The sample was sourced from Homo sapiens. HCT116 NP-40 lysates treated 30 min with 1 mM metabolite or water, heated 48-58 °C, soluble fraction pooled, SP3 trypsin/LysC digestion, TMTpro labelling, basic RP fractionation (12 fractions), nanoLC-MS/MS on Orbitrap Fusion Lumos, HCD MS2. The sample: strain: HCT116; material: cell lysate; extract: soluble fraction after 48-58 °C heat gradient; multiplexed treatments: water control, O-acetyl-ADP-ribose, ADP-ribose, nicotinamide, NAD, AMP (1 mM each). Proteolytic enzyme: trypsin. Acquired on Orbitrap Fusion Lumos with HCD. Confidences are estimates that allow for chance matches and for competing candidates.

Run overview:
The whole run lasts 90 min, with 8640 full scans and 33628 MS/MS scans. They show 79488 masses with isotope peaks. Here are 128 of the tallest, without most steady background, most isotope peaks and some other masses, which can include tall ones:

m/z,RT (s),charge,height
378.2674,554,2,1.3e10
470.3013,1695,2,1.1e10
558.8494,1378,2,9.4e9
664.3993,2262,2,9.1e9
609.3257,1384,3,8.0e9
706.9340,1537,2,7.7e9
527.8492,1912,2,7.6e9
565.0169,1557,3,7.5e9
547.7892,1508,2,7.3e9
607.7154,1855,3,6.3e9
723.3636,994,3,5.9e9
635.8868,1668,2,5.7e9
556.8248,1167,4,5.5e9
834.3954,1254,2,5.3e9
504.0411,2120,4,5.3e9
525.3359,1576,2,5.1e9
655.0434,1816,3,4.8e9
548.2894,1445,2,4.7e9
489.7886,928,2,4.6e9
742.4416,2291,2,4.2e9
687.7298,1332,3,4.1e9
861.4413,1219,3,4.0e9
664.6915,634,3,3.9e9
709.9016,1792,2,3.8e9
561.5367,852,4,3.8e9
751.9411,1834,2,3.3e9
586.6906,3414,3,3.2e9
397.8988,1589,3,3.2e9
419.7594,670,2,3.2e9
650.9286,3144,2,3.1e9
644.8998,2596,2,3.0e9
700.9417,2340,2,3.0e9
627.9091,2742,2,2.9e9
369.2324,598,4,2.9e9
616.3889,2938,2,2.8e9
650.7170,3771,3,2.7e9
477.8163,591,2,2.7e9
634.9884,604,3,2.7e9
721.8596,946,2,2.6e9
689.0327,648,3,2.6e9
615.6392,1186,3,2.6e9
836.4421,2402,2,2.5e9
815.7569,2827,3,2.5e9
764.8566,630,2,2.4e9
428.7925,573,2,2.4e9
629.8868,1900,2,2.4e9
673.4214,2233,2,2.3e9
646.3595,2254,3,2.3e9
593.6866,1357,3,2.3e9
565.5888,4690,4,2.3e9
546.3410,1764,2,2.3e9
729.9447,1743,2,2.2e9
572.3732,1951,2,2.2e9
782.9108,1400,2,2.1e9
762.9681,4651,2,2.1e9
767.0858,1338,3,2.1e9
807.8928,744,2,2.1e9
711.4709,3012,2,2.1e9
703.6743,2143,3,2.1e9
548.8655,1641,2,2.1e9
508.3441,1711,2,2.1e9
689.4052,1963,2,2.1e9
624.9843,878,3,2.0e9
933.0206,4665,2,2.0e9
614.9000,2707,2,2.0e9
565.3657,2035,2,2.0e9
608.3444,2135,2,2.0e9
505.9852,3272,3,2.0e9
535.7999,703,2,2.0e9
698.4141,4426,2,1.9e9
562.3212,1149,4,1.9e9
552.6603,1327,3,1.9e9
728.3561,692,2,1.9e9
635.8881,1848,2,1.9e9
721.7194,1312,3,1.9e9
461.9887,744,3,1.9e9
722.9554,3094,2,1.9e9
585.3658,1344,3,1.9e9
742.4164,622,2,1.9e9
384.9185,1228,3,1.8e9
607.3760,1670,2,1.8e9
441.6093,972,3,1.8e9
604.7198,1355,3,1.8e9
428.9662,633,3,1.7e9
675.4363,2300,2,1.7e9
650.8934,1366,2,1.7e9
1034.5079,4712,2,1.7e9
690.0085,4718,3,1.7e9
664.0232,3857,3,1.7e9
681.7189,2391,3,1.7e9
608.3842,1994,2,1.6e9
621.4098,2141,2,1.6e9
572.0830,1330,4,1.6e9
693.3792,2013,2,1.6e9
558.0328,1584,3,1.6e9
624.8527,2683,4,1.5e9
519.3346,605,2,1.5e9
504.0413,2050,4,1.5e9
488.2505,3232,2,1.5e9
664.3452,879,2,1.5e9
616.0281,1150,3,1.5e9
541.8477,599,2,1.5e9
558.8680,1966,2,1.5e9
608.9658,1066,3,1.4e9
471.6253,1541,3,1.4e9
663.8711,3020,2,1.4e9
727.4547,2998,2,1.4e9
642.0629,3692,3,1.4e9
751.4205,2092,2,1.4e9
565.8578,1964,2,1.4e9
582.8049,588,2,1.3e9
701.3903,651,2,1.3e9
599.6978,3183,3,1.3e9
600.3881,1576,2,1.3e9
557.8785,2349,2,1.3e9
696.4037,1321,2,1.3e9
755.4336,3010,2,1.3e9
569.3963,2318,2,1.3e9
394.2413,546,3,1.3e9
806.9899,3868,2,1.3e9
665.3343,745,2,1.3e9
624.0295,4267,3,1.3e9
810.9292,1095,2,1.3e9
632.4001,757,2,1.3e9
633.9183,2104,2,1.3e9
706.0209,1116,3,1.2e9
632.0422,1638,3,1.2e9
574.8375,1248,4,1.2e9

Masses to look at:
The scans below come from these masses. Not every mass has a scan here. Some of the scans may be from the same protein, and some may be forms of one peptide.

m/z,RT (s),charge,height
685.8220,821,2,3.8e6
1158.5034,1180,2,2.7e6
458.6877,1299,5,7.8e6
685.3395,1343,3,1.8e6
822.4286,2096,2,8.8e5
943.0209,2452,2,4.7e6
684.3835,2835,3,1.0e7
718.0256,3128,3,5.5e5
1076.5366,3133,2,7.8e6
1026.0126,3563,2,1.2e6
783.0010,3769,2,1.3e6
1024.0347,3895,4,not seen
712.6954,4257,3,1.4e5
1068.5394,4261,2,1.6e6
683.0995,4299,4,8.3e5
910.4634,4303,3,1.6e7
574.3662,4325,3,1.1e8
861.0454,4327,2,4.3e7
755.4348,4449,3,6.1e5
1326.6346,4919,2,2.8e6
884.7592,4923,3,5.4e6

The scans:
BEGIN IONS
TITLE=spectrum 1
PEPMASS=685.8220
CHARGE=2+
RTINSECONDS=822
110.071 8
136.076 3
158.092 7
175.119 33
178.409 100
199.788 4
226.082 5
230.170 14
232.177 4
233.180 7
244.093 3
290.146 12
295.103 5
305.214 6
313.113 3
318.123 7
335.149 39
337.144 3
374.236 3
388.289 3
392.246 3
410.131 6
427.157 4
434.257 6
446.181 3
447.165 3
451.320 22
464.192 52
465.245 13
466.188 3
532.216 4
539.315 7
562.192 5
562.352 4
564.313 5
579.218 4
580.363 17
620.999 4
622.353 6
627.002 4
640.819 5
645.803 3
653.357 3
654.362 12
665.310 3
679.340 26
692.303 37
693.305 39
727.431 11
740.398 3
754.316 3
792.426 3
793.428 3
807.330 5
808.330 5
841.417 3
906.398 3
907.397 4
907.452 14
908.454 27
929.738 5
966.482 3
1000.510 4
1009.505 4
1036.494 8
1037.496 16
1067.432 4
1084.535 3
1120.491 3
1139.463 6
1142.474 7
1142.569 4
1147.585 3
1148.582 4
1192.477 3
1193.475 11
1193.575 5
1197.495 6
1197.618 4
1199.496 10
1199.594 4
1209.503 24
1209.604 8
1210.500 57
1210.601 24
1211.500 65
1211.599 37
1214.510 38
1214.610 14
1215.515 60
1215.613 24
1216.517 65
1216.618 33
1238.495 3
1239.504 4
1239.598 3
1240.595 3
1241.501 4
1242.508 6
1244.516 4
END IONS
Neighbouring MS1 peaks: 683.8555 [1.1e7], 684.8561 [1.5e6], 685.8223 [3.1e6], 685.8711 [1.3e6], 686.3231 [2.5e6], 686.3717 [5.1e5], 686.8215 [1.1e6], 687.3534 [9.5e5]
Best candidate: [+304.2071]-C[+57.0215]VDIDEC[+57.0215]R, 99%
Labelled peaks: 158.092 [y1-17]; 175.119 [y1]; 305.214 [whole tag]; 318.123 [y2-17]; 335.149 [y2]; 446.181 [y3-18]; 447.165 [y3-17]; 464.192 [y3]; 465.245 [b1]; 562.192 [y4-17]; 564.313 [b2]; 579.218 [y4]; 679.340 [b3]; 692.303 [y5]; 792.426 [b4]; 807.330 [y6]; 906.398 [y7]; 907.452 [b5]; 1036.494 [b6]

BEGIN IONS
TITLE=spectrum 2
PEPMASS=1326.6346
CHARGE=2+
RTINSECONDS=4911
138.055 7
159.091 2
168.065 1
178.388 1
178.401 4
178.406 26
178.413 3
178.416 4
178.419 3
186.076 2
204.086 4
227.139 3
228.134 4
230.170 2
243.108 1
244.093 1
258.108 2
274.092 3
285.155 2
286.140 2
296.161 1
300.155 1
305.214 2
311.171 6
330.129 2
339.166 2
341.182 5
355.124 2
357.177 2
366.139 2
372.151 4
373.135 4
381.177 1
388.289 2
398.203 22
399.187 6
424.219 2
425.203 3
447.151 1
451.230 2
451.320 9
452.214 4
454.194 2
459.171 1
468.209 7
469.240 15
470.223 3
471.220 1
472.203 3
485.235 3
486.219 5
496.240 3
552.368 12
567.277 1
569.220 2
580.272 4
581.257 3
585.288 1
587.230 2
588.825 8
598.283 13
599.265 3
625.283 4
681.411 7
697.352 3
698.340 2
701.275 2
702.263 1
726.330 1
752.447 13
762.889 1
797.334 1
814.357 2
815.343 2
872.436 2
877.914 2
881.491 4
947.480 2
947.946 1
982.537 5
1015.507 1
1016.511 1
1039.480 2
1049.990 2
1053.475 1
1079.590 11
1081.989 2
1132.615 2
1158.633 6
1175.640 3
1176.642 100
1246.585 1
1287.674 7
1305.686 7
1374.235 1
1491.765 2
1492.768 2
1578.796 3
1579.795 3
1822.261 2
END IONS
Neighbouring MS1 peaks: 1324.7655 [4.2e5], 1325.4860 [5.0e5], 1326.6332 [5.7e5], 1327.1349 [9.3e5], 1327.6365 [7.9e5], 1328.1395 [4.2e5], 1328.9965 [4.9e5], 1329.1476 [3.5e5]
Best candidate: [+42.0106]-ALNGAEVDDFSWEPPTEAETK[+304.2071], 99%
Labelled peaks: 159.091 [imm(W)]; 227.139 [b2]; 228.134 [int. LN]; 243.108 [int. NGA]; 258.108 [int. GAE]; 285.155 [int. LNG]; 296.161 [int. PPT]; 300.155 [int. AEV]; 305.214 [whole tag]; 330.129 [int. VDD]; 341.182 [b3]; 357.177 [int. GAEV]; 372.151 [int. NGAE]; 381.177 [b4-17]; 398.203 [b4]; 399.187 [int. PTEA]; 425.203 [int. EPPT]; 451.230 [b5-18]; 451.320 [y1]; 452.214 [b5-17]; 459.171 [int. EVDD]; 469.240 [b5]; 496.240 [int. PPTEA]; 552.368 [y2]; 580.272 [b6-18]; 581.257 [b6-17]; 598.283 [b6]; 625.283 [int. PPTEAE]; 681.411 [y3]; 697.352 [b7]; 752.447 [y4]; 881.491 [y5]; 982.537 [y6]; 1079.590 [y7]; 1158.633 [y8-18]; 1176.642 [y8]; 1287.674 [y9-18]; 1305.686 [y9]; 1491.765 [y10]; 1492.768 [y10+i]; 1578.796 [y11]; 1579.795 [y11+i]

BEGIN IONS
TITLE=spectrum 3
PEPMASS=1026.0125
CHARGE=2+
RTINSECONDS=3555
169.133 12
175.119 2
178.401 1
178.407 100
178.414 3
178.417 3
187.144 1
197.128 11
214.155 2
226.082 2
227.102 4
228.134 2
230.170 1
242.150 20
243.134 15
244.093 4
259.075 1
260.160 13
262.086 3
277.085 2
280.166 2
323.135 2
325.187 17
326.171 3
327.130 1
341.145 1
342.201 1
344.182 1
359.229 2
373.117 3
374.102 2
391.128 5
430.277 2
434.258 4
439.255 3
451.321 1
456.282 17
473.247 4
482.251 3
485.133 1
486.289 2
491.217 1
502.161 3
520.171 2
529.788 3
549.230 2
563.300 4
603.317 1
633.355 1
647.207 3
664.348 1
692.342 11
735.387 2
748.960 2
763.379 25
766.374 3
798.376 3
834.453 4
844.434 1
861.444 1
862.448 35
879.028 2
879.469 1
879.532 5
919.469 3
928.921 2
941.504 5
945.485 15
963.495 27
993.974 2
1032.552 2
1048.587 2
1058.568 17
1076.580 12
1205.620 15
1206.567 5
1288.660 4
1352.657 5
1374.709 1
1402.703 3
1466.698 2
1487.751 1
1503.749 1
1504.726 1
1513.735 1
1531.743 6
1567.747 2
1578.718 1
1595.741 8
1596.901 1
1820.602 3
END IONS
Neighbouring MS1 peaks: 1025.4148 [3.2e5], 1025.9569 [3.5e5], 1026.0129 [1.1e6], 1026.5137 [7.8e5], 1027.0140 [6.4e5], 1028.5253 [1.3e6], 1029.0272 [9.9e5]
Best candidate: [+304.2071]-EEEAVTIEM[+15.9949]NEPVQL, 99%
Labelled peaks: 169.133 [int. PV-28]; 197.128 [int. PV]; 226.082 [int. NE-18]; 227.102 [int. EP]; 228.134 [int. VQ]; 242.150 [y2-18]; 243.134 [y2-17]; 244.093 [int. NE]; 259.075 [int. EM[+15.9949]-18]; 260.160 [y2]; 262.086 [int. M[+15.9949]N]; 277.085 [int. EM[+15.9949]]; 323.135 [int. NEP-18]; 325.187 [int. PVQ]; 326.171 [int. EPV]; 341.145 [int. NEP]; 342.201 [y3-17]; 344.182 [int. TIE]; 359.229 [y3]; 373.117 [int. EM[+15.9949]N-18]; 391.128 [int. EM[+15.9949]N]; 434.258 [b1]; 439.255 [y4-17]; 456.282 [y4]; 491.217 [int. TIEM[+15.9949]]; 520.171 [int. EM[+15.9949]NE]; 563.300 [b2]; 664.348 [a3]; 692.342 [b3]; 735.387 [a4]; 763.379 [b4]; 834.453 [a5]; 844.434 [b5-18]; 862.448 [b5]; 945.485 [b6-18]; 963.495 [b6]; 1048.587 [a7]; 1058.568 [b7-18]; 1076.580 [b7]; 1205.620 [b8]; 1288.660 [b9-64]; 1352.657 [b9]; 1402.703 [b10-64]; 1466.698 [b10]; 1531.743 [b11-64]; 1567.747 [a11]; 1578.718 [b11-17]; 1595.741 [b11]

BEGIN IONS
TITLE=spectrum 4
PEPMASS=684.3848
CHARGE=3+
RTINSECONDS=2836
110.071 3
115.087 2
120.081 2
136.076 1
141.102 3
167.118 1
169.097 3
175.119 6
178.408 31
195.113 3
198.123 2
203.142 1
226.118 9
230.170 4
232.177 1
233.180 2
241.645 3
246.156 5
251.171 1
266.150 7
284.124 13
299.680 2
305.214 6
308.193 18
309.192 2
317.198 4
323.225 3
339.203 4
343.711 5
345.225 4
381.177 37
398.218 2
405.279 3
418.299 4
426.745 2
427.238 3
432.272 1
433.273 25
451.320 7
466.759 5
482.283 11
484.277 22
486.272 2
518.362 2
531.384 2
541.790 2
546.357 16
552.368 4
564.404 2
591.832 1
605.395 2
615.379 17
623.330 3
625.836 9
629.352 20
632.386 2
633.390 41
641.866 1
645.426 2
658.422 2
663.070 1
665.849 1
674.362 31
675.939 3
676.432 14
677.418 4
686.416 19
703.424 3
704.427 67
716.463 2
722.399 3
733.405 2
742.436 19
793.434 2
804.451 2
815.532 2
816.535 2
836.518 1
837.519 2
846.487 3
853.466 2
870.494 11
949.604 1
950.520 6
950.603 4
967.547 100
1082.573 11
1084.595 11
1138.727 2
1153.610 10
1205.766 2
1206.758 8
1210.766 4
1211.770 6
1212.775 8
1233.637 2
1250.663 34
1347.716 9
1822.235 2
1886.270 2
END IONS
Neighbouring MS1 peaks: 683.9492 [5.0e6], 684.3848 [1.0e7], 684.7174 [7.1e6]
Best candidate: [+304.2071]-QLSAPPADPQLFHVAR, 99%
Labelled peaks: 110.071 [imm(H)]; 120.081 [imm(F)]; 141.102 [int. AP-28]; 167.118 [int. PP-28]; 169.097 [int. AP]; 175.119 [y1]; 195.113 [int. PP]; 198.123 [int. PQ-28]; 226.118 [int. PQ]; 241.645 [y4(2+)]; 246.156 [y2]; 266.150 [int. APP]; 284.124 [int. PAD]; 305.214 [whole tag]; 339.203 [int. PQL]; 345.225 [y3]; 381.177 [int. PPAD]; 398.218 [int. LFH]; 405.279 [a1]; 427.238 [y7-17(2+)]; 433.273 [b1]; 482.283 [y4]; 484.277 [y8(2+)]; 486.272 [int. PQLF]; 518.362 [a2]; 541.790 [y9(2+)]; 546.357 [b2]; 605.395 [a3]; 615.379 [b3-18]; 623.330 [int. PQLFH]; 625.836 [y11(2+)]; 629.352 [y5]; 633.390 [b3]; 665.849 [y12-17(2+)]; 674.362 [y12(2+)]; 676.432 [a4]; 686.416 [b4-18]; 704.427 [b4]; 722.399 [int. PQLFHV]; 742.436 [y6]; 853.466 [y7-17]; 870.494 [y7]; 950.520 [y8-17]; 967.547 [y8]; 1082.573 [y9]; 1084.595 [b8]; 1153.610 [y10]; 1233.637 [y11-17]; 1250.663 [y11]; 1347.716 [y12]

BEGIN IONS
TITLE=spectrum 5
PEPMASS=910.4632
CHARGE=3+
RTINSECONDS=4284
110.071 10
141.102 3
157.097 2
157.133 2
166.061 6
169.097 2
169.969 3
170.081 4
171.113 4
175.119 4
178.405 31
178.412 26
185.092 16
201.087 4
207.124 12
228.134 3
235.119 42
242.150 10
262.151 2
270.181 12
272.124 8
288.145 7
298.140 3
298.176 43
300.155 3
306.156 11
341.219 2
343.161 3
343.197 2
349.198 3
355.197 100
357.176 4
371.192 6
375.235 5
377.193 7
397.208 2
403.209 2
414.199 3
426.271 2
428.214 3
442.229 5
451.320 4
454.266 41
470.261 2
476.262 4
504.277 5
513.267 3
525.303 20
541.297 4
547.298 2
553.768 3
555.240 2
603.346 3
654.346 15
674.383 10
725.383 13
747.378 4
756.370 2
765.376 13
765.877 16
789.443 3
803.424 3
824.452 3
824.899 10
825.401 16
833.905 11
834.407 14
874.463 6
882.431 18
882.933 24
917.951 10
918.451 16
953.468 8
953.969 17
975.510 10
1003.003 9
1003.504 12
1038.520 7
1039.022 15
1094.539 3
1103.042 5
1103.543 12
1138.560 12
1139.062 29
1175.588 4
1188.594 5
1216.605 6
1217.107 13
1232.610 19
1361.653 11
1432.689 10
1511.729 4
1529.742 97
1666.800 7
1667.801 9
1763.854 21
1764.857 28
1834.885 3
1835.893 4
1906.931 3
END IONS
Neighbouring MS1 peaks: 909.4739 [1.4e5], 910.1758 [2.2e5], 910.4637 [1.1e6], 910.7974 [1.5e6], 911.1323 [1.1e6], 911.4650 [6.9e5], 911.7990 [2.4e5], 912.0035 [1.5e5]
Best candidate: [+42.0106]-AALGVAEAVAAPHPAEGAETAEAVELSR, 99%
Labelled peaks: 110.071 [imm(H)]; 141.102 [int. AP-28]; 157.097 [a2]; 169.097 [int. AP]; 171.113 [int. LG]; 175.119 [y1]; 185.092 [b2]; 201.087 [int. AE]; 207.124 [int. PH-28]; 228.134 [int. GVA]; 235.119 [int. PH]; 242.150 [int. ALG]; 262.151 [y2]; 270.181 [a3]; 272.124 [int. AEA]; 298.140 [int. PAE]; 298.176 [b3]; 300.155 [int. VAE]; 306.156 [int. APH]; 341.219 [int. ALGV]; 355.197 [b4]; 357.176 [int. GVAE]; 371.192 [int. VAEA]; 375.235 [y3]; 377.193 [int. AAPH]; 403.209 [int. APHP]; 426.271 [a5]; 454.266 [b5]; 504.277 [y4]; 525.303 [b6]; 555.240 [int. PAEGAE]; 603.346 [y5]; 654.346 [b7]; 674.383 [y6]; 725.383 [b8]; 756.370 [y15-18(2+)]; 765.376 [y15(2+)]; 765.877 [y15(2+)+i]; 803.424 [y7]; 824.452 [b9]; 824.899 [y16-18(2+)]; 825.401 [y16-18(2+)+i]; 833.905 [y16(2+)]; 834.407 [y16(2+)+i]; 874.463 [y8]; 882.431 [y17(2+)]; 882.933 [y17(2+)+i]; 917.951 [y18(2+)]; 918.451 [y18(2+)+i]; 953.468 [y19(2+)]; 953.969 [y19(2+)+i]; 975.510 [y9]; 1003.003 [y20(2+)]; 1003.504 [y20(2+)+i]; 1038.520 [y21(2+)]; 1039.022 [y21(2+)+i]; 1094.539 [y22-17(2+)]; 1103.042 [y22(2+)]; 1103.543 [y22(2+)+i]; 1138.560 [y23(2+)]; 1139.062 [y23(2+)+i]; 1175.588 [y11]; 1216.605 [y25(2+)]; 1217.107 [y25(2+)+i]; 1232.610 [y12]; 1361.653 [y13]; 1432.689 [y14]; 1511.729 [y15-18]; 1529.742 [y15]; 1666.800 [y16]; 1667.801 [y16+i]; 1763.854 [y17]; 1764.857 [y17+i]; 1834.885 [y18]; 1835.893 [y18+i]

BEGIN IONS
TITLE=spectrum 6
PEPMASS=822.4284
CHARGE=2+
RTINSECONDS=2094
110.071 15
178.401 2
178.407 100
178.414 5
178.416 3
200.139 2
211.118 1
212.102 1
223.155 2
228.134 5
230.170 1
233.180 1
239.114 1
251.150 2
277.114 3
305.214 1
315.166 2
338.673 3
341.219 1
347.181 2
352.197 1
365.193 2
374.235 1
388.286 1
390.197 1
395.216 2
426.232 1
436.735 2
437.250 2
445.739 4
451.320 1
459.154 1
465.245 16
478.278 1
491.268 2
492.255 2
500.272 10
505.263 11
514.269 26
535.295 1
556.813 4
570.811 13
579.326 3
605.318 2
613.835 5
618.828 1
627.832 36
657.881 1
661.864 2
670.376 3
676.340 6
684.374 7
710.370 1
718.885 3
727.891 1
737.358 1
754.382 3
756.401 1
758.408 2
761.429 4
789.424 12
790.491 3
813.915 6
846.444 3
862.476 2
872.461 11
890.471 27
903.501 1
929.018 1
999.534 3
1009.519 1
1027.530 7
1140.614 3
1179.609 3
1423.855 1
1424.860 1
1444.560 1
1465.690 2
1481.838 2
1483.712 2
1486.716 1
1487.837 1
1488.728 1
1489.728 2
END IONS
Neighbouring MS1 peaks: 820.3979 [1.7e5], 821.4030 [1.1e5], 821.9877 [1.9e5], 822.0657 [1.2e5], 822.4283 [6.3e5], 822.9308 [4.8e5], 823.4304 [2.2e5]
Best candidate: [+304.2071]-C[+57.0215]PNLTHLNLSGN, 99%
Labelled peaks: 110.071 [imm(H)]; 200.139 [int. NL-28]; 211.118 [int. TH-28]; 212.102 [int. PN]; 223.155 [int. HL-28]; 228.134 [int. NL]; 239.114 [int. TH]; 251.150 [int. HL]; 277.114 [y3]; 305.214 [whole tag]; 315.166 [int. NLS]; 341.219 [int. LNL]; 352.197 [int. LTH]; 365.193 [int. HLN]; 390.197 [y4]; 426.232 [int. PNLT]; 437.250 [a1]; 465.245 [b1]; 478.278 [int. HLNL]; 505.263 [b6-18(2+)]; 514.269 [b6(2+)]; 570.811 [b7(2+)]; 618.828 [b8-18(2+)]; 627.832 [b8(2+)]; 676.340 [b3]; 684.374 [b9(2+)]; 718.885 [b10-18(2+)]; 727.891 [b10(2+)]; 737.358 [y7-17]; 754.382 [y7]; 756.401 [b11(2+)]; 761.429 [a4]; 789.424 [b4]; 813.915 [parent-17(2+)]; 862.476 [a5]; 872.461 [b5-18]; 890.471 [b5]; 999.534 [a6]; 1009.519 [b6-18]; 1027.530 [b6]; 1140.614 [b7]; 1179.609 [y11]

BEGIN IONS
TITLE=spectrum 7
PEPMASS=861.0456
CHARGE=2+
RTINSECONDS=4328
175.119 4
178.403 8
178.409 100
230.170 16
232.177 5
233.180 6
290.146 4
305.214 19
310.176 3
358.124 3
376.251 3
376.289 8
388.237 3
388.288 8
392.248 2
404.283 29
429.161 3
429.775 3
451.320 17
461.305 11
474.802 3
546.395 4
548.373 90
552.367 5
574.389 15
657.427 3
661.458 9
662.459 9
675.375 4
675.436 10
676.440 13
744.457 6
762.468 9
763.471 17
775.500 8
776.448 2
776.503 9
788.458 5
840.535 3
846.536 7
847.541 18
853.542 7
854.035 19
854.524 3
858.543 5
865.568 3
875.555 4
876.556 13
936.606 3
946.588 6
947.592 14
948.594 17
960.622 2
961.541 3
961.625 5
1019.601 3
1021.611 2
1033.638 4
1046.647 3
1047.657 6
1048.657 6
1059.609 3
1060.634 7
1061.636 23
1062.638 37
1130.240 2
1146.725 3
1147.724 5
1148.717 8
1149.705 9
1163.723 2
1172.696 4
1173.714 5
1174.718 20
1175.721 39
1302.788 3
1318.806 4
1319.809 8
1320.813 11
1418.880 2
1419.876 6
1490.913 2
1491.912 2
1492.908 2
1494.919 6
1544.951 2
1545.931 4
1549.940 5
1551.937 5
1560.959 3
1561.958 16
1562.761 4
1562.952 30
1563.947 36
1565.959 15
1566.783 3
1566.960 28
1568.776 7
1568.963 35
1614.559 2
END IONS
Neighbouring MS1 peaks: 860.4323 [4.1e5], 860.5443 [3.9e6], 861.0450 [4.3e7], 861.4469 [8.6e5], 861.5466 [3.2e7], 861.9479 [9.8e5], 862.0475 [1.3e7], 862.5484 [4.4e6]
Best candidate: [+304.2071]-VGLTSIANLPK[+304.2071], 99%
Labelled peaks: 305.214 [whole tag]; 376.289 [a1]; 404.283 [b1]; 451.320 [y1]; 461.305 [b2]; 546.395 [a3]; 548.373 [y2]; 574.389 [b3]; 657.427 [b4-18]; 661.458 [y3]; 675.436 [b4]; 744.457 [b5-18]; 762.468 [b5]; 775.500 [y4]; 846.536 [y5]; 875.555 [b6]; 946.588 [b7]; 1046.647 [y7]; 1060.634 [b8]; 1173.714 [b9]

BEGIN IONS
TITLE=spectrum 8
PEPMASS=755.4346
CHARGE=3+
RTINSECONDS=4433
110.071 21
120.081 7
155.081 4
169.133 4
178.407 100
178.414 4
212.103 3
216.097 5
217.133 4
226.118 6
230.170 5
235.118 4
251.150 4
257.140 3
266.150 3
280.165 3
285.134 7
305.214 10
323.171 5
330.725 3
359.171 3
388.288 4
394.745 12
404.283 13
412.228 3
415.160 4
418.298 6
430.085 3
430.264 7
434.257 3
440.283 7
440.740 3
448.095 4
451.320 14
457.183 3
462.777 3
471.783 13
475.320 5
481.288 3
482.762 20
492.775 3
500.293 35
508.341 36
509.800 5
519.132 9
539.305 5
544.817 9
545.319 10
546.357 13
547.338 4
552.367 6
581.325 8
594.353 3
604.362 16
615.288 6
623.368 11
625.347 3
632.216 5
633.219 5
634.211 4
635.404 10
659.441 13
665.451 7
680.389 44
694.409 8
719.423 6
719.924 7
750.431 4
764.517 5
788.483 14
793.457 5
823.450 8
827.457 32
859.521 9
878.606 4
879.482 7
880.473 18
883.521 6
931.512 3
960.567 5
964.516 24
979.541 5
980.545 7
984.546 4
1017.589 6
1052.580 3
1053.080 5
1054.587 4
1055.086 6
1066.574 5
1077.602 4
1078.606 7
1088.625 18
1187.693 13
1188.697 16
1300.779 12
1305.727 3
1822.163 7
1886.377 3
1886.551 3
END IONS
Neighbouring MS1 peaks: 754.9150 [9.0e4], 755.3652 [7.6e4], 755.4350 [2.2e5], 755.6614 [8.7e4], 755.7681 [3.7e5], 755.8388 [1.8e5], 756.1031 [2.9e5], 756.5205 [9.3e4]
Best candidate: [+304.2071]-VAAIEATGAVIHFGN[+0.9840]GK[+304.2071], 99%
Labelled peaks: 110.071 [imm(H)]; 120.081 [imm(F)]; 305.214 [whole tag]; 404.283 [b1]; 451.320 [y1]; 457.183 [int. HFGN[+0.9840]]; 475.320 [b2]; 482.762 [y6(2+)]; 508.341 [y2]; 539.305 [y7(2+)]; 546.357 [b3]; 623.368 [y3]; 659.441 [b4]; 680.389 [y4]; 719.423 [b12(2+)]; 719.924 [b12(2+)+i]; 788.483 [b5]; 827.457 [y5]; 859.521 [b6]; 960.567 [b7]; 964.516 [y6]; 1017.589 [b8]; 1077.602 [y7]; 1088.625 [b9]; 1187.693 [b10]; 1188.697 [b10+i]; 1300.779 [b11]

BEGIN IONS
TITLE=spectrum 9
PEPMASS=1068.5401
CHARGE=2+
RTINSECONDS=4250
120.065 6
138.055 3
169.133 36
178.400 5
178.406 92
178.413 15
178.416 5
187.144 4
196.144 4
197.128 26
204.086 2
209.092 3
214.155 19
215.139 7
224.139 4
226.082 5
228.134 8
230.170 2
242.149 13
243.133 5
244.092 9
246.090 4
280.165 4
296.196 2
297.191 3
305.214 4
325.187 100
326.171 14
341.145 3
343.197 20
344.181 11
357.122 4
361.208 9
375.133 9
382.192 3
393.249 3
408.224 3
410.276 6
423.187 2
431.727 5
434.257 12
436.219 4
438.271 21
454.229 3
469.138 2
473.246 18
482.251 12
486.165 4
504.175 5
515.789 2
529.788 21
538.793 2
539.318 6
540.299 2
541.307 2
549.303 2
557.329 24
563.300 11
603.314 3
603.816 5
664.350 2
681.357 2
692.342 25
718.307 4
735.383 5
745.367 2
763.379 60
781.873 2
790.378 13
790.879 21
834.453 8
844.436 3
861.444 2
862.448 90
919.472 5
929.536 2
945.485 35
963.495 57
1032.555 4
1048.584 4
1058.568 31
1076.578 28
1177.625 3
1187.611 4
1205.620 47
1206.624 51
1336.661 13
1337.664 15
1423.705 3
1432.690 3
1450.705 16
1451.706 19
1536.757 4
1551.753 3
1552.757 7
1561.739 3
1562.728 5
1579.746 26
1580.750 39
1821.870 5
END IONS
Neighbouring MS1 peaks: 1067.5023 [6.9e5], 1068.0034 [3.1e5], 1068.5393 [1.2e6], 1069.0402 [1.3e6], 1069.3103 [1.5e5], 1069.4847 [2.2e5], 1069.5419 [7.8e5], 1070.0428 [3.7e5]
Against scan 3, this peptide measures about 85.06 Da heavier. Shared peaks include scan 3's b1, b2, b3, b4, b5, b6, b7 and b8.
Best candidate: [+304.2071]-EEEAVTIEMNEPVQLT, 99%
Labelled peaks: 120.065 [y1]; 169.133 [int. PV-28]; 197.128 [int. PV]; 214.155 [int. QL-28]; 215.139 [y2-18]; 226.082 [int. NE-18]; 228.134 [int. VQ]; 242.149 [int. QL]; 243.133 [int. IE]; 244.092 [int. NE]; 246.090 [int. MN]; 305.214 [whole tag]; 325.187 [int. PVQ]; 326.171 [int. EPV]; 341.145 [int. NEP]; 343.197 [y3-18]; 344.181 [y3-17]; 357.122 [int. EMN-18]; 361.208 [y3]; 375.133 [int. EMN]; 434.257 [b1]; 438.271 [int. PVQL]; 454.229 [int. EPVQ]; 504.175 [int. EMNE]; 539.318 [y5-18]; 540.299 [y5-17]; 557.329 [y5]; 563.300 [b2]; 664.350 [a3]; 692.342 [b3]; 735.383 [a4]; 745.367 [b4-18]; 763.379 [b4]; 834.453 [a5]; 844.436 [b5-18]; 862.448 [b5]; 945.485 [b6-18]; 963.495 [b6]; 1048.584 [a7]; 1058.568 [b7-18]; 1076.578 [b7]; 1177.625 [a8]; 1187.611 [b8-18]; 1205.620 [b8]; 1206.624 [b8+i]; 1336.661 [b9]; 1337.664 [b9+i]; 1432.690 [b10-18]; 1450.705 [b10]; 1451.706 [b10+i]; 1551.753 [a11]; 1561.739 [b11-18]; 1562.728 [b11-17]; 1579.746 [b11]; 1580.750 [b11+i]

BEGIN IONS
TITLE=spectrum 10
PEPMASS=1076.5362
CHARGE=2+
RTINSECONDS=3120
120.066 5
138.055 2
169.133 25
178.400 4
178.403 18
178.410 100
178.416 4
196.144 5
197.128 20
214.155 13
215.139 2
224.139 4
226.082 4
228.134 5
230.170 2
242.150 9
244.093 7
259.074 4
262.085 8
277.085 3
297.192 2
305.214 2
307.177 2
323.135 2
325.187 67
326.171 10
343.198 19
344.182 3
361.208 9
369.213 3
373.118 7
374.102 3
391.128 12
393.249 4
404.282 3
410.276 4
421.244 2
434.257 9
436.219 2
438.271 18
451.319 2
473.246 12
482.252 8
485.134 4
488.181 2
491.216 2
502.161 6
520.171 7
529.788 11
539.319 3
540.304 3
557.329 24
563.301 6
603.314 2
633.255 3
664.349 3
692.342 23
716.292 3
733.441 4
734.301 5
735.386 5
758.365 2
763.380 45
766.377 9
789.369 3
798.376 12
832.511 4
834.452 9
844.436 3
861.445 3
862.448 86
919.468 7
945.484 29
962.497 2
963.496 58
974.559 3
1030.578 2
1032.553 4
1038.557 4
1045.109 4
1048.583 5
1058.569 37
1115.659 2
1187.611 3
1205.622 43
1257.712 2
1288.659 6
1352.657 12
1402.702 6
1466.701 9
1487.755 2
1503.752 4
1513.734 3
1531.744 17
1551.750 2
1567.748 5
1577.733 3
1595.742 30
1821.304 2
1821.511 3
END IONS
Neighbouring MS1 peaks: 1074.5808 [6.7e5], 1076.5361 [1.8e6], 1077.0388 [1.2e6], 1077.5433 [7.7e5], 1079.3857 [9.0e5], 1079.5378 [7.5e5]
Compared with scan 9, this peptide measures about 15.99 Da heavier. The peaks in common include scan 9's b3, b4, b5, b6, b8, y1, y3 and y5. Shifted by that mass: that scan's b9 to 1352.657, b10 to 1466.701, b11 to 1595.742.
Best candidate: [+304.2071]-EEEAVTIEM[+15.9949]NEPVQLT, 99%
Labelled peaks: 120.066 [y1]; 169.133 [int. PV-28]; 197.128 [int. PV]; 214.155 [int. QL-28]; 215.139 [y2-18]; 226.082 [int. NE-18]; 228.134 [int. VQ]; 242.150 [int. QL]; 244.093 [int. NE]; 259.074 [int. EM[+15.9949]-18]; 262.085 [int. M[+15.9949]N]; 277.085 [int. EM[+15.9949]]; 305.214 [whole tag]; 325.187 [int. PVQ]; 326.171 [int. EPV]; 343.198 [y3-18]; 344.182 [y3-17]; 361.208 [y3]; 373.118 [int. EM[+15.9949]N-18]; 391.128 [int. EM[+15.9949]N]; 434.257 [b1]; 438.271 [int. PVQL]; 488.181 [int. M[+15.9949]NEP]; 491.216 [int. TIEM[+15.9949]]; 520.171 [int. EM[+15.9949]NE]; 539.319 [y5-18]; 540.304 [y5-17]; 557.329 [y5]; 563.301 [b2]; 664.349 [a3]; 692.342 [b3]; 735.386 [a4]; 763.380 [b4]; 834.452 [a5]; 844.436 [b5-18]; 862.448 [b5]; 945.484 [b6-18]; 963.496 [b6]; 1058.569 [b7-18]; 1187.611 [b8-18]; 1205.622 [b8]; 1288.659 [b9-64]; 1352.657 [b9]; 1402.702 [b10-64]; 1466.701 [b10]; 1531.744 [b11-64]; 1567.748 [a11]; 1577.733 [b11-18]; 1595.742 [b11]

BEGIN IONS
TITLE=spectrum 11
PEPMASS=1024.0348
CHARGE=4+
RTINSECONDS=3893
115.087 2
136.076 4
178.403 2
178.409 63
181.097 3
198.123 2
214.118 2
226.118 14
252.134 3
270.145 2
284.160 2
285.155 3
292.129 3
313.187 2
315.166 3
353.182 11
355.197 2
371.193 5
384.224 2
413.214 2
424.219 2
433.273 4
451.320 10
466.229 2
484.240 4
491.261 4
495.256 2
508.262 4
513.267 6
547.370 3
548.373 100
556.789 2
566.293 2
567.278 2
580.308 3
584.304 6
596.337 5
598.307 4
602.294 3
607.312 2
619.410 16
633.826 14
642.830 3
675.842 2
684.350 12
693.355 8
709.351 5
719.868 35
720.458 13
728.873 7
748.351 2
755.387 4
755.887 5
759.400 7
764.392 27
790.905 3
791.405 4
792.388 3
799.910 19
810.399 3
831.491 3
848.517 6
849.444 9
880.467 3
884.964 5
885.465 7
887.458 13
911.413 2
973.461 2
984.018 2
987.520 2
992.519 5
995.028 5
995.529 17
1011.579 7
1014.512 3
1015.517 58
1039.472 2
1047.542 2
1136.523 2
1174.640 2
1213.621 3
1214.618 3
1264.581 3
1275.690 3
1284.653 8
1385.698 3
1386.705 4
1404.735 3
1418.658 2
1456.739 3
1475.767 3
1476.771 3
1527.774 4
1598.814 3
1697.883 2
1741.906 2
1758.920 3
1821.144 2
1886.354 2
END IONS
Best candidate: [+304.2071]-QYYQQPTATAAAVAAAAQPQPSVAETYYQTAPK[+304.2071], 99%
Labelled peaks: 136.076 [imm(Y)]; 198.123 [int. QP-28]; 214.118 [int. AAA]; 226.118 [int. QP]; 252.134 [int. PTA-18]; 270.145 [int. PTA]; 284.160 [int. PSV]; 285.155 [int. AAAA]; 292.129 [int. YQ]; 313.187 [int. AAAV]; 315.166 [int. ATAA]; 355.197 [int. PSVA]; 371.193 [int. PTAT]; 433.273 [b1]; 451.320 [y1]; 484.240 [int. PSVAE]; 513.267 [int. PTATAA]; 548.373 [y2]; 580.308 [int. PQPSVA]; 596.337 [b2]; 619.410 [y3]; 720.458 [y4]; 759.400 [b3]; 831.491 [y5-17]; 848.517 [y5]; 887.458 [b4]; 987.520 [a5]; 992.519 [y15(2+)]; 1011.579 [y6]; 1015.517 [b5]; 1047.542 [y16-18(2+)]; 1174.640 [y7]; 1213.621 [b7]; 1214.618 [b7+i]; 1275.690 [y8]; 1284.653 [b8]; 1385.698 [b9]; 1386.705 [b9+i]; 1404.735 [y9]; 1456.739 [b10]; 1475.767 [y10]; 1476.771 [y10+i]; 1527.774 [b11]; 1598.814 [b12]; 1697.883 [b13]; 1741.906 [y13-17]; 1758.920 [y13]

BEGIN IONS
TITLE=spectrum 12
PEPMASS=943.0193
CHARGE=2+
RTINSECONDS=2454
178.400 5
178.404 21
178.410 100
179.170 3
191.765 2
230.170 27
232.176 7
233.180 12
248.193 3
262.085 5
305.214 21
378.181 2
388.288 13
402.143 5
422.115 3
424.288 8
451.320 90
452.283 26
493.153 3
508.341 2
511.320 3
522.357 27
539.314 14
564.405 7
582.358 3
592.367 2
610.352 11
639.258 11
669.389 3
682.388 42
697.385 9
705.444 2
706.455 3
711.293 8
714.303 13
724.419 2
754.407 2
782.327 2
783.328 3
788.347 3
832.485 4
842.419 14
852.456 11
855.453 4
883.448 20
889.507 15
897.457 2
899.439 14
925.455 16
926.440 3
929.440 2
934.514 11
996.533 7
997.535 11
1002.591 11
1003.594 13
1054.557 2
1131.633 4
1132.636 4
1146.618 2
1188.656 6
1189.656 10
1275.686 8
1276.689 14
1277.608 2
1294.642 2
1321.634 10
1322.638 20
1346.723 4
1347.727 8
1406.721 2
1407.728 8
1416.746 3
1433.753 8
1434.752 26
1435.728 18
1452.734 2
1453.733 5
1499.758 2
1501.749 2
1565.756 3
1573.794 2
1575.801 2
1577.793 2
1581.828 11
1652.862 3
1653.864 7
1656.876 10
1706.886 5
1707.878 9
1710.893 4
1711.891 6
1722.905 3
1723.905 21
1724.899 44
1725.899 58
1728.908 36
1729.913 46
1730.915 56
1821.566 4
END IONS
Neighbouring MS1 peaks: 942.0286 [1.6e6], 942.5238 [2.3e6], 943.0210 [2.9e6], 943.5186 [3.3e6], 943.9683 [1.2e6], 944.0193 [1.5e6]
Best candidate: [+304.2071]-FSASGELGN[-17.0265]GNIK[+304.2071], 35% / [+304.2071]-FSASGELGNGN[-17.0265]IK[+304.2071], 35% / something else, 30%
The site of the modification is ambiguous.
Labelled peaks, assuming the first: 305.214 [whole tag]; 424.288 [a1]; 451.320 [y1]; 452.283 [b1]; 511.320 [a2]; 539.314 [b2]; 564.405 [y2]; 582.358 [a3]; 610.352 [b3]; 669.389 [a4]; 697.385 [b4]; 754.407 [b5]; 832.485 [y5]; 855.453 [a6]; 883.448 [b6]; 889.507 [y6]; 934.514 [parent-17(2+)]; 996.533 [b7]; 1002.591 [y7]; 1003.594 [y7+i]; 1131.633 [y8]; 1132.636 [y8+i]; 1188.656 [y9]; 1275.686 [y10]; 1321.634 [b11]; 1346.723 [y11]; 1433.753 [y12]

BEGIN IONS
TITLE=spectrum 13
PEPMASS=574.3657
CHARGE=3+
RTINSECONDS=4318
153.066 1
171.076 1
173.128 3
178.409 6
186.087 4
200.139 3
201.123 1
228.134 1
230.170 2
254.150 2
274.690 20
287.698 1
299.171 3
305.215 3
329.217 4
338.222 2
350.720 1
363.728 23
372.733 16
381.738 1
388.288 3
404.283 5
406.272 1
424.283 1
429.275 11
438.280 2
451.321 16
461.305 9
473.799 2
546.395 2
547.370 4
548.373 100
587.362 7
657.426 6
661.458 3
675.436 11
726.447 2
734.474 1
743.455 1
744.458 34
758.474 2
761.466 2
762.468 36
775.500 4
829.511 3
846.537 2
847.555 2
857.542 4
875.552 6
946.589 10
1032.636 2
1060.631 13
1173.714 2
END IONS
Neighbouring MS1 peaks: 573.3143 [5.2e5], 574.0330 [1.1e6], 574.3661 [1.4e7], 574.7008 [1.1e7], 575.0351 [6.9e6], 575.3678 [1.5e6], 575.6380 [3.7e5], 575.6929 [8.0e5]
Same neutral mass as scan 7, at another charge and at about the same time. The peaks in common include scan 7's b7, b8, b9, y1, y2, y3, y4 and y5.
Best candidate: [+304.2071]-VGLTSIANLPK[+304.2071], 99%
Labelled peaks: 173.128 [int. SI-28]; 186.087 [int. AN]; 200.139 [int. NL-28]; 201.123 [int. SI]; 228.134 [int. NL]; 274.690 [y2(2+)]; 299.171 [int. IAN]; 305.215 [whole tag]; 404.283 [b1]; 451.321 [y1]; 461.305 [b2]; 546.395 [a3]; 548.373 [y2]; 657.426 [b4-18]; 661.458 [y3]; 675.436 [b4]; 734.474 [a5]; 744.458 [b5-18]; 758.474 [y4-17]; 762.468 [b5]; 775.500 [y4]; 829.511 [y5-17]; 846.537 [y5]; 847.555 [a6]; 857.542 [b6-18]; 875.552 [b6]; 946.589 [b7]; 1032.636 [a8]; 1060.631 [b8]; 1173.714 [b9]

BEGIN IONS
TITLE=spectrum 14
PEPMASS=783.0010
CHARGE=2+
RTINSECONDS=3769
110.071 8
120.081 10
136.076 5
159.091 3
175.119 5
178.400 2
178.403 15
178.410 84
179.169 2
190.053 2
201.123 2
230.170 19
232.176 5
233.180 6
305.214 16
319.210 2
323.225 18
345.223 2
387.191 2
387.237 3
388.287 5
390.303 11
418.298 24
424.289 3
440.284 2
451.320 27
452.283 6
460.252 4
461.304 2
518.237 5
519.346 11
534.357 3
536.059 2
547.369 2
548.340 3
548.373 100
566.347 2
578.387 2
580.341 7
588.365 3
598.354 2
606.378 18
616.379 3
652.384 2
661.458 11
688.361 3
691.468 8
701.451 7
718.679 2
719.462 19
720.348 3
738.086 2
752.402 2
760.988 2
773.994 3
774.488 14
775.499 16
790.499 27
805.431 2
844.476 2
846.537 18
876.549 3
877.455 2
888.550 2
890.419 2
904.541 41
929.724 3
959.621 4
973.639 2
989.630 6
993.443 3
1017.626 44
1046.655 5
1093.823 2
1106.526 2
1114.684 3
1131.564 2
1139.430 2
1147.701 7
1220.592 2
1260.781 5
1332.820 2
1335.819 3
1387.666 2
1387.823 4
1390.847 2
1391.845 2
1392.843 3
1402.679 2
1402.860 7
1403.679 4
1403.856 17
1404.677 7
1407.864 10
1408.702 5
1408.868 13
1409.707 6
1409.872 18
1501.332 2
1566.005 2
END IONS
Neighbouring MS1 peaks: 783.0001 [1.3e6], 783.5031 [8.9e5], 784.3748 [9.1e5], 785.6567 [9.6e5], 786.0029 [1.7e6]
Compared with scan 13, the neutral mass is about 156.09 Da lighter. The peaks in common include that scan's y1, y2, y3, y4 and y5. Moved by the same mass: scan 13's b4 to 519.346 (b2 here), b5 to 606.378 (b3 here), b6 to 719.462 (b4 here), b7 to 790.499 (b5 here), b8 to 904.541 (b6 here).
Best candidate: [+304.2071]-LTSIANLPK[+304.2071], 99%
Labelled peaks: 201.123 [int. SI]; 305.214 [whole tag]; 390.303 [a1]; 418.298 [b1]; 451.320 [y1]; 519.346 [b2]; 548.373 [y2]; 578.387 [a3]; 588.365 [b3-18]; 606.378 [b3]; 661.458 [y3]; 691.468 [a4]; 701.451 [b4-18]; 719.462 [b4]; 773.994 [parent-18(2+)]; 774.488 [parent-17(2+)]; 775.499 [y4]; 790.499 [b5]; 846.537 [y5]; 876.549 [a6]; 904.541 [b6]; 959.621 [y6]; 989.630 [a7]; 1017.626 [b7]; 1046.655 [y7]; 1114.684 [b8]; 1147.701 [y8]

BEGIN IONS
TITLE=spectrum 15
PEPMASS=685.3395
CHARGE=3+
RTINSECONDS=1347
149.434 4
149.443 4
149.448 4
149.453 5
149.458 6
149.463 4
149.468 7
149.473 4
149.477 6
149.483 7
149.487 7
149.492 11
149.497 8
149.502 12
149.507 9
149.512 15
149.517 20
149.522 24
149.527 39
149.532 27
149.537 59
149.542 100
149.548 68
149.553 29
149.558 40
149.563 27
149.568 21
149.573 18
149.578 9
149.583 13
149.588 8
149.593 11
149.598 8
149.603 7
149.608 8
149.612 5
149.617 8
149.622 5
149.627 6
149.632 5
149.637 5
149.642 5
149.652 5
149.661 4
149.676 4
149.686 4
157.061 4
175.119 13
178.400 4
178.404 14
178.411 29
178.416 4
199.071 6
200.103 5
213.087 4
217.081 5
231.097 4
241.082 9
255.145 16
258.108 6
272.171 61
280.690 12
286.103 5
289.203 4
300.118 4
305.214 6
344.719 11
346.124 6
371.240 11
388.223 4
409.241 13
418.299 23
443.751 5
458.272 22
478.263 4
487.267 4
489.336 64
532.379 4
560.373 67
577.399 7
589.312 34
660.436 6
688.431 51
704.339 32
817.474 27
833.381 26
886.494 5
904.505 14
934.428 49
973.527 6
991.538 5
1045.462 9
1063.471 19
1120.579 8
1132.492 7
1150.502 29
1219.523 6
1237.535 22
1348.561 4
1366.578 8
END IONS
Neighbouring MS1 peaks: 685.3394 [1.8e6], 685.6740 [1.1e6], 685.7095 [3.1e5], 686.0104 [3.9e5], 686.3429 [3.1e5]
Best candidate: [+304.2071]-LAAQESSETEDMSVPR, 99%
Labelled peaks: 175.119 [y1]; 199.071 [int. ES-18]; 200.103 [int. AQ]; 213.087 [int. ET-18]; 217.081 [int. ES]; 231.097 [int. ET]; 255.145 [y2-17]; 258.108 [int. QE]; 272.171 [y2]; 305.214 [whole tag]; 346.124 [int. TED]; 371.240 [y3]; 418.299 [b1]; 458.272 [y4]; 489.336 [b2]; 532.379 [a3]; 560.373 [b3]; 589.312 [y5]; 660.436 [a4]; 688.431 [b4]; 704.339 [y6]; 817.474 [b5]; 833.381 [y7]; 886.494 [b6-18]; 904.505 [b6]; 934.428 [y8]; 973.527 [b7-18]; 991.538 [b7]; 1045.462 [y9-18]; 1063.471 [y9]; 1120.579 [b8]; 1132.492 [y10-18]; 1150.502 [y10]; 1219.523 [y11-18]; 1237.535 [y11]; 1348.561 [y12-18]; 1366.578 [y12]

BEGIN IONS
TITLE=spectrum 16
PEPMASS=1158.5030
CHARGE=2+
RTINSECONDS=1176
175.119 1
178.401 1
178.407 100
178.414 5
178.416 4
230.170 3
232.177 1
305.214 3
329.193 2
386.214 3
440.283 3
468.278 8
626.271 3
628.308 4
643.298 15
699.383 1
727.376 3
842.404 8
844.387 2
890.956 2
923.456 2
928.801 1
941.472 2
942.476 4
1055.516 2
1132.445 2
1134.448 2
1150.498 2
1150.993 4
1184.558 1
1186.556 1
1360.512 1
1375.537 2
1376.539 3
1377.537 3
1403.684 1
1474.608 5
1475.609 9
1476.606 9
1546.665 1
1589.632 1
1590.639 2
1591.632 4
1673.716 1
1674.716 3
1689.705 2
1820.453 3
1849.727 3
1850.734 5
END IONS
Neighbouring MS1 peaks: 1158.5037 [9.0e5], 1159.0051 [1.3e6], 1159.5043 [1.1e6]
Best candidate: [+304.2071]-YC[+57.0215]VDVNEC[+57.0215]EAEPC[+57.0215]GPGR, 99%
Labelled peaks: 175.119 [y1]; 305.214 [whole tag]; 329.193 [y3]; 386.214 [y4]; 440.283 [a1]; 468.278 [b1]; 626.271 [y6-17]; 628.308 [b2]; 643.298 [y6]; 699.383 [a3]; 727.376 [b3]; 842.404 [b4]; 923.456 [b5-18]; 941.472 [b5]; 1055.516 [b6]; 1132.445 [y10]; 1184.558 [b7]; 1375.537 [y12]; 1474.608 [y13]; 1589.632 [y14]; 1590.639 [y14+i]; 1591.632 [y14+2i]; 1673.716 [b11]

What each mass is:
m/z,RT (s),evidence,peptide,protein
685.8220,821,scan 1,[+304.2071]-C[+57.0215]VDIDEC[+57.0215]R,LTBP3 (or a close relative)
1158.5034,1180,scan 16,[+304.2071]-YC[+57.0215]VDVNEC[+57.0215]EAEPC[+57.0215]GPGR,LTBP3
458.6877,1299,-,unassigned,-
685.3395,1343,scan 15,[+304.2071]-LAAQESSETEDMSVPR,WASHC2A
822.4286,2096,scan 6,[+304.2071]-C[+57.0215]PNLTHLNLSGN,ANP32A
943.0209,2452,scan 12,[+304.2071]-FSASGELGN[-17.0265]GNIK[+304.2071] (only a guess),"PCNA, if the peptide is right"
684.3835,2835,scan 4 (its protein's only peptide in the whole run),[+304.2071]-QLSAPPADPQLFHVAR,CARS1 (rests on one peptide)
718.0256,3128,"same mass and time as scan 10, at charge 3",[+304.2071]-EEEAVTIEM[+15.9949]NEPVQLT,PCNA
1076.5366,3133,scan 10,[+304.2071]-EEEAVTIEM[+15.9949]NEPVQLT,PCNA
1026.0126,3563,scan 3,[+304.2071]-EEEAVTIEM[+15.9949]NEPVQL,PCNA
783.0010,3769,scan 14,[+304.2071]-LTSIANLPK[+304.2071],ANP32A (or a close relative)
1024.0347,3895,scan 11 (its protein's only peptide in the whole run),[+304.2071]-QYYQQPTATAAAVAAAAQPQPSVAETYYQTAPK[+304.2071],ZFR (rests on one peptide)
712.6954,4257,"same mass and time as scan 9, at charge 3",[+304.2071]-EEEAVTIEMNEPVQLT,PCNA
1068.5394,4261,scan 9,[+304.2071]-EEEAVTIEMNEPVQLT,PCNA
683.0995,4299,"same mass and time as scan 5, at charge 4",[+42.0106]-AALGVAEAVAAPHPAEGAETAEAVELSR,DNAAF5
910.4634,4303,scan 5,[+42.0106]-AALGVAEAVAAPHPAEGAETAEAVELSR,DNAAF5
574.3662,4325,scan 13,[+304.2071]-VGLTSIANLPK[+304.2071],ANP32A
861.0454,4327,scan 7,[+304.2071]-VGLTSIANLPK[+304.2071],ANP32A
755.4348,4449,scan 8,[+304.2071]-VAAIEATGAVIHFGN[+0.9840]GK[+304.2071],DNAAF5
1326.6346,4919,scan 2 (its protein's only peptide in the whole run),[+42.0106]-ALNGAEVDDFSWEPPTEAETK[+304.2071],ZNRD2 (rests on one peptide)
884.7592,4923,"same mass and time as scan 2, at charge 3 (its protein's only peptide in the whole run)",[+42.0106]-ALNGAEVDDFSWEPPTEAETK[+304.2071],ZNRD2 (rests on one peptide)

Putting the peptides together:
- Scans 1 and 16: 2 peptides of Latent-transforming growth factor beta-binding protein 3 (LTBP3, Q9NS15). These scans cover residues 613-629 and 1252-1259 of its 1303 residues. 1 of the peptides could also come from a close relative.
- Scans 3, 9 and 10: 2 peptides of Proliferating cell nuclear antigen (PCNA, P12004). These scans cover residues 191-206 of its 261 residues. Scan 12 may belong here too.
- Scans 5 and 8: 2 peptides of Dynein axonemal assembly factor 5 (DNAAF5, Q86Y56). These scans cover residues 2-29 and 225-241 of its 855 residues.
- Scans 6, 7, 13 and 14: 3 peptides of Acidic leucine-rich nuclear phosphoprotein 32 family member A (ANP32A, P39687). These scans cover residues 52-62 and 87-98 of its 249 residues. 1 of the peptides could also come from a close relative.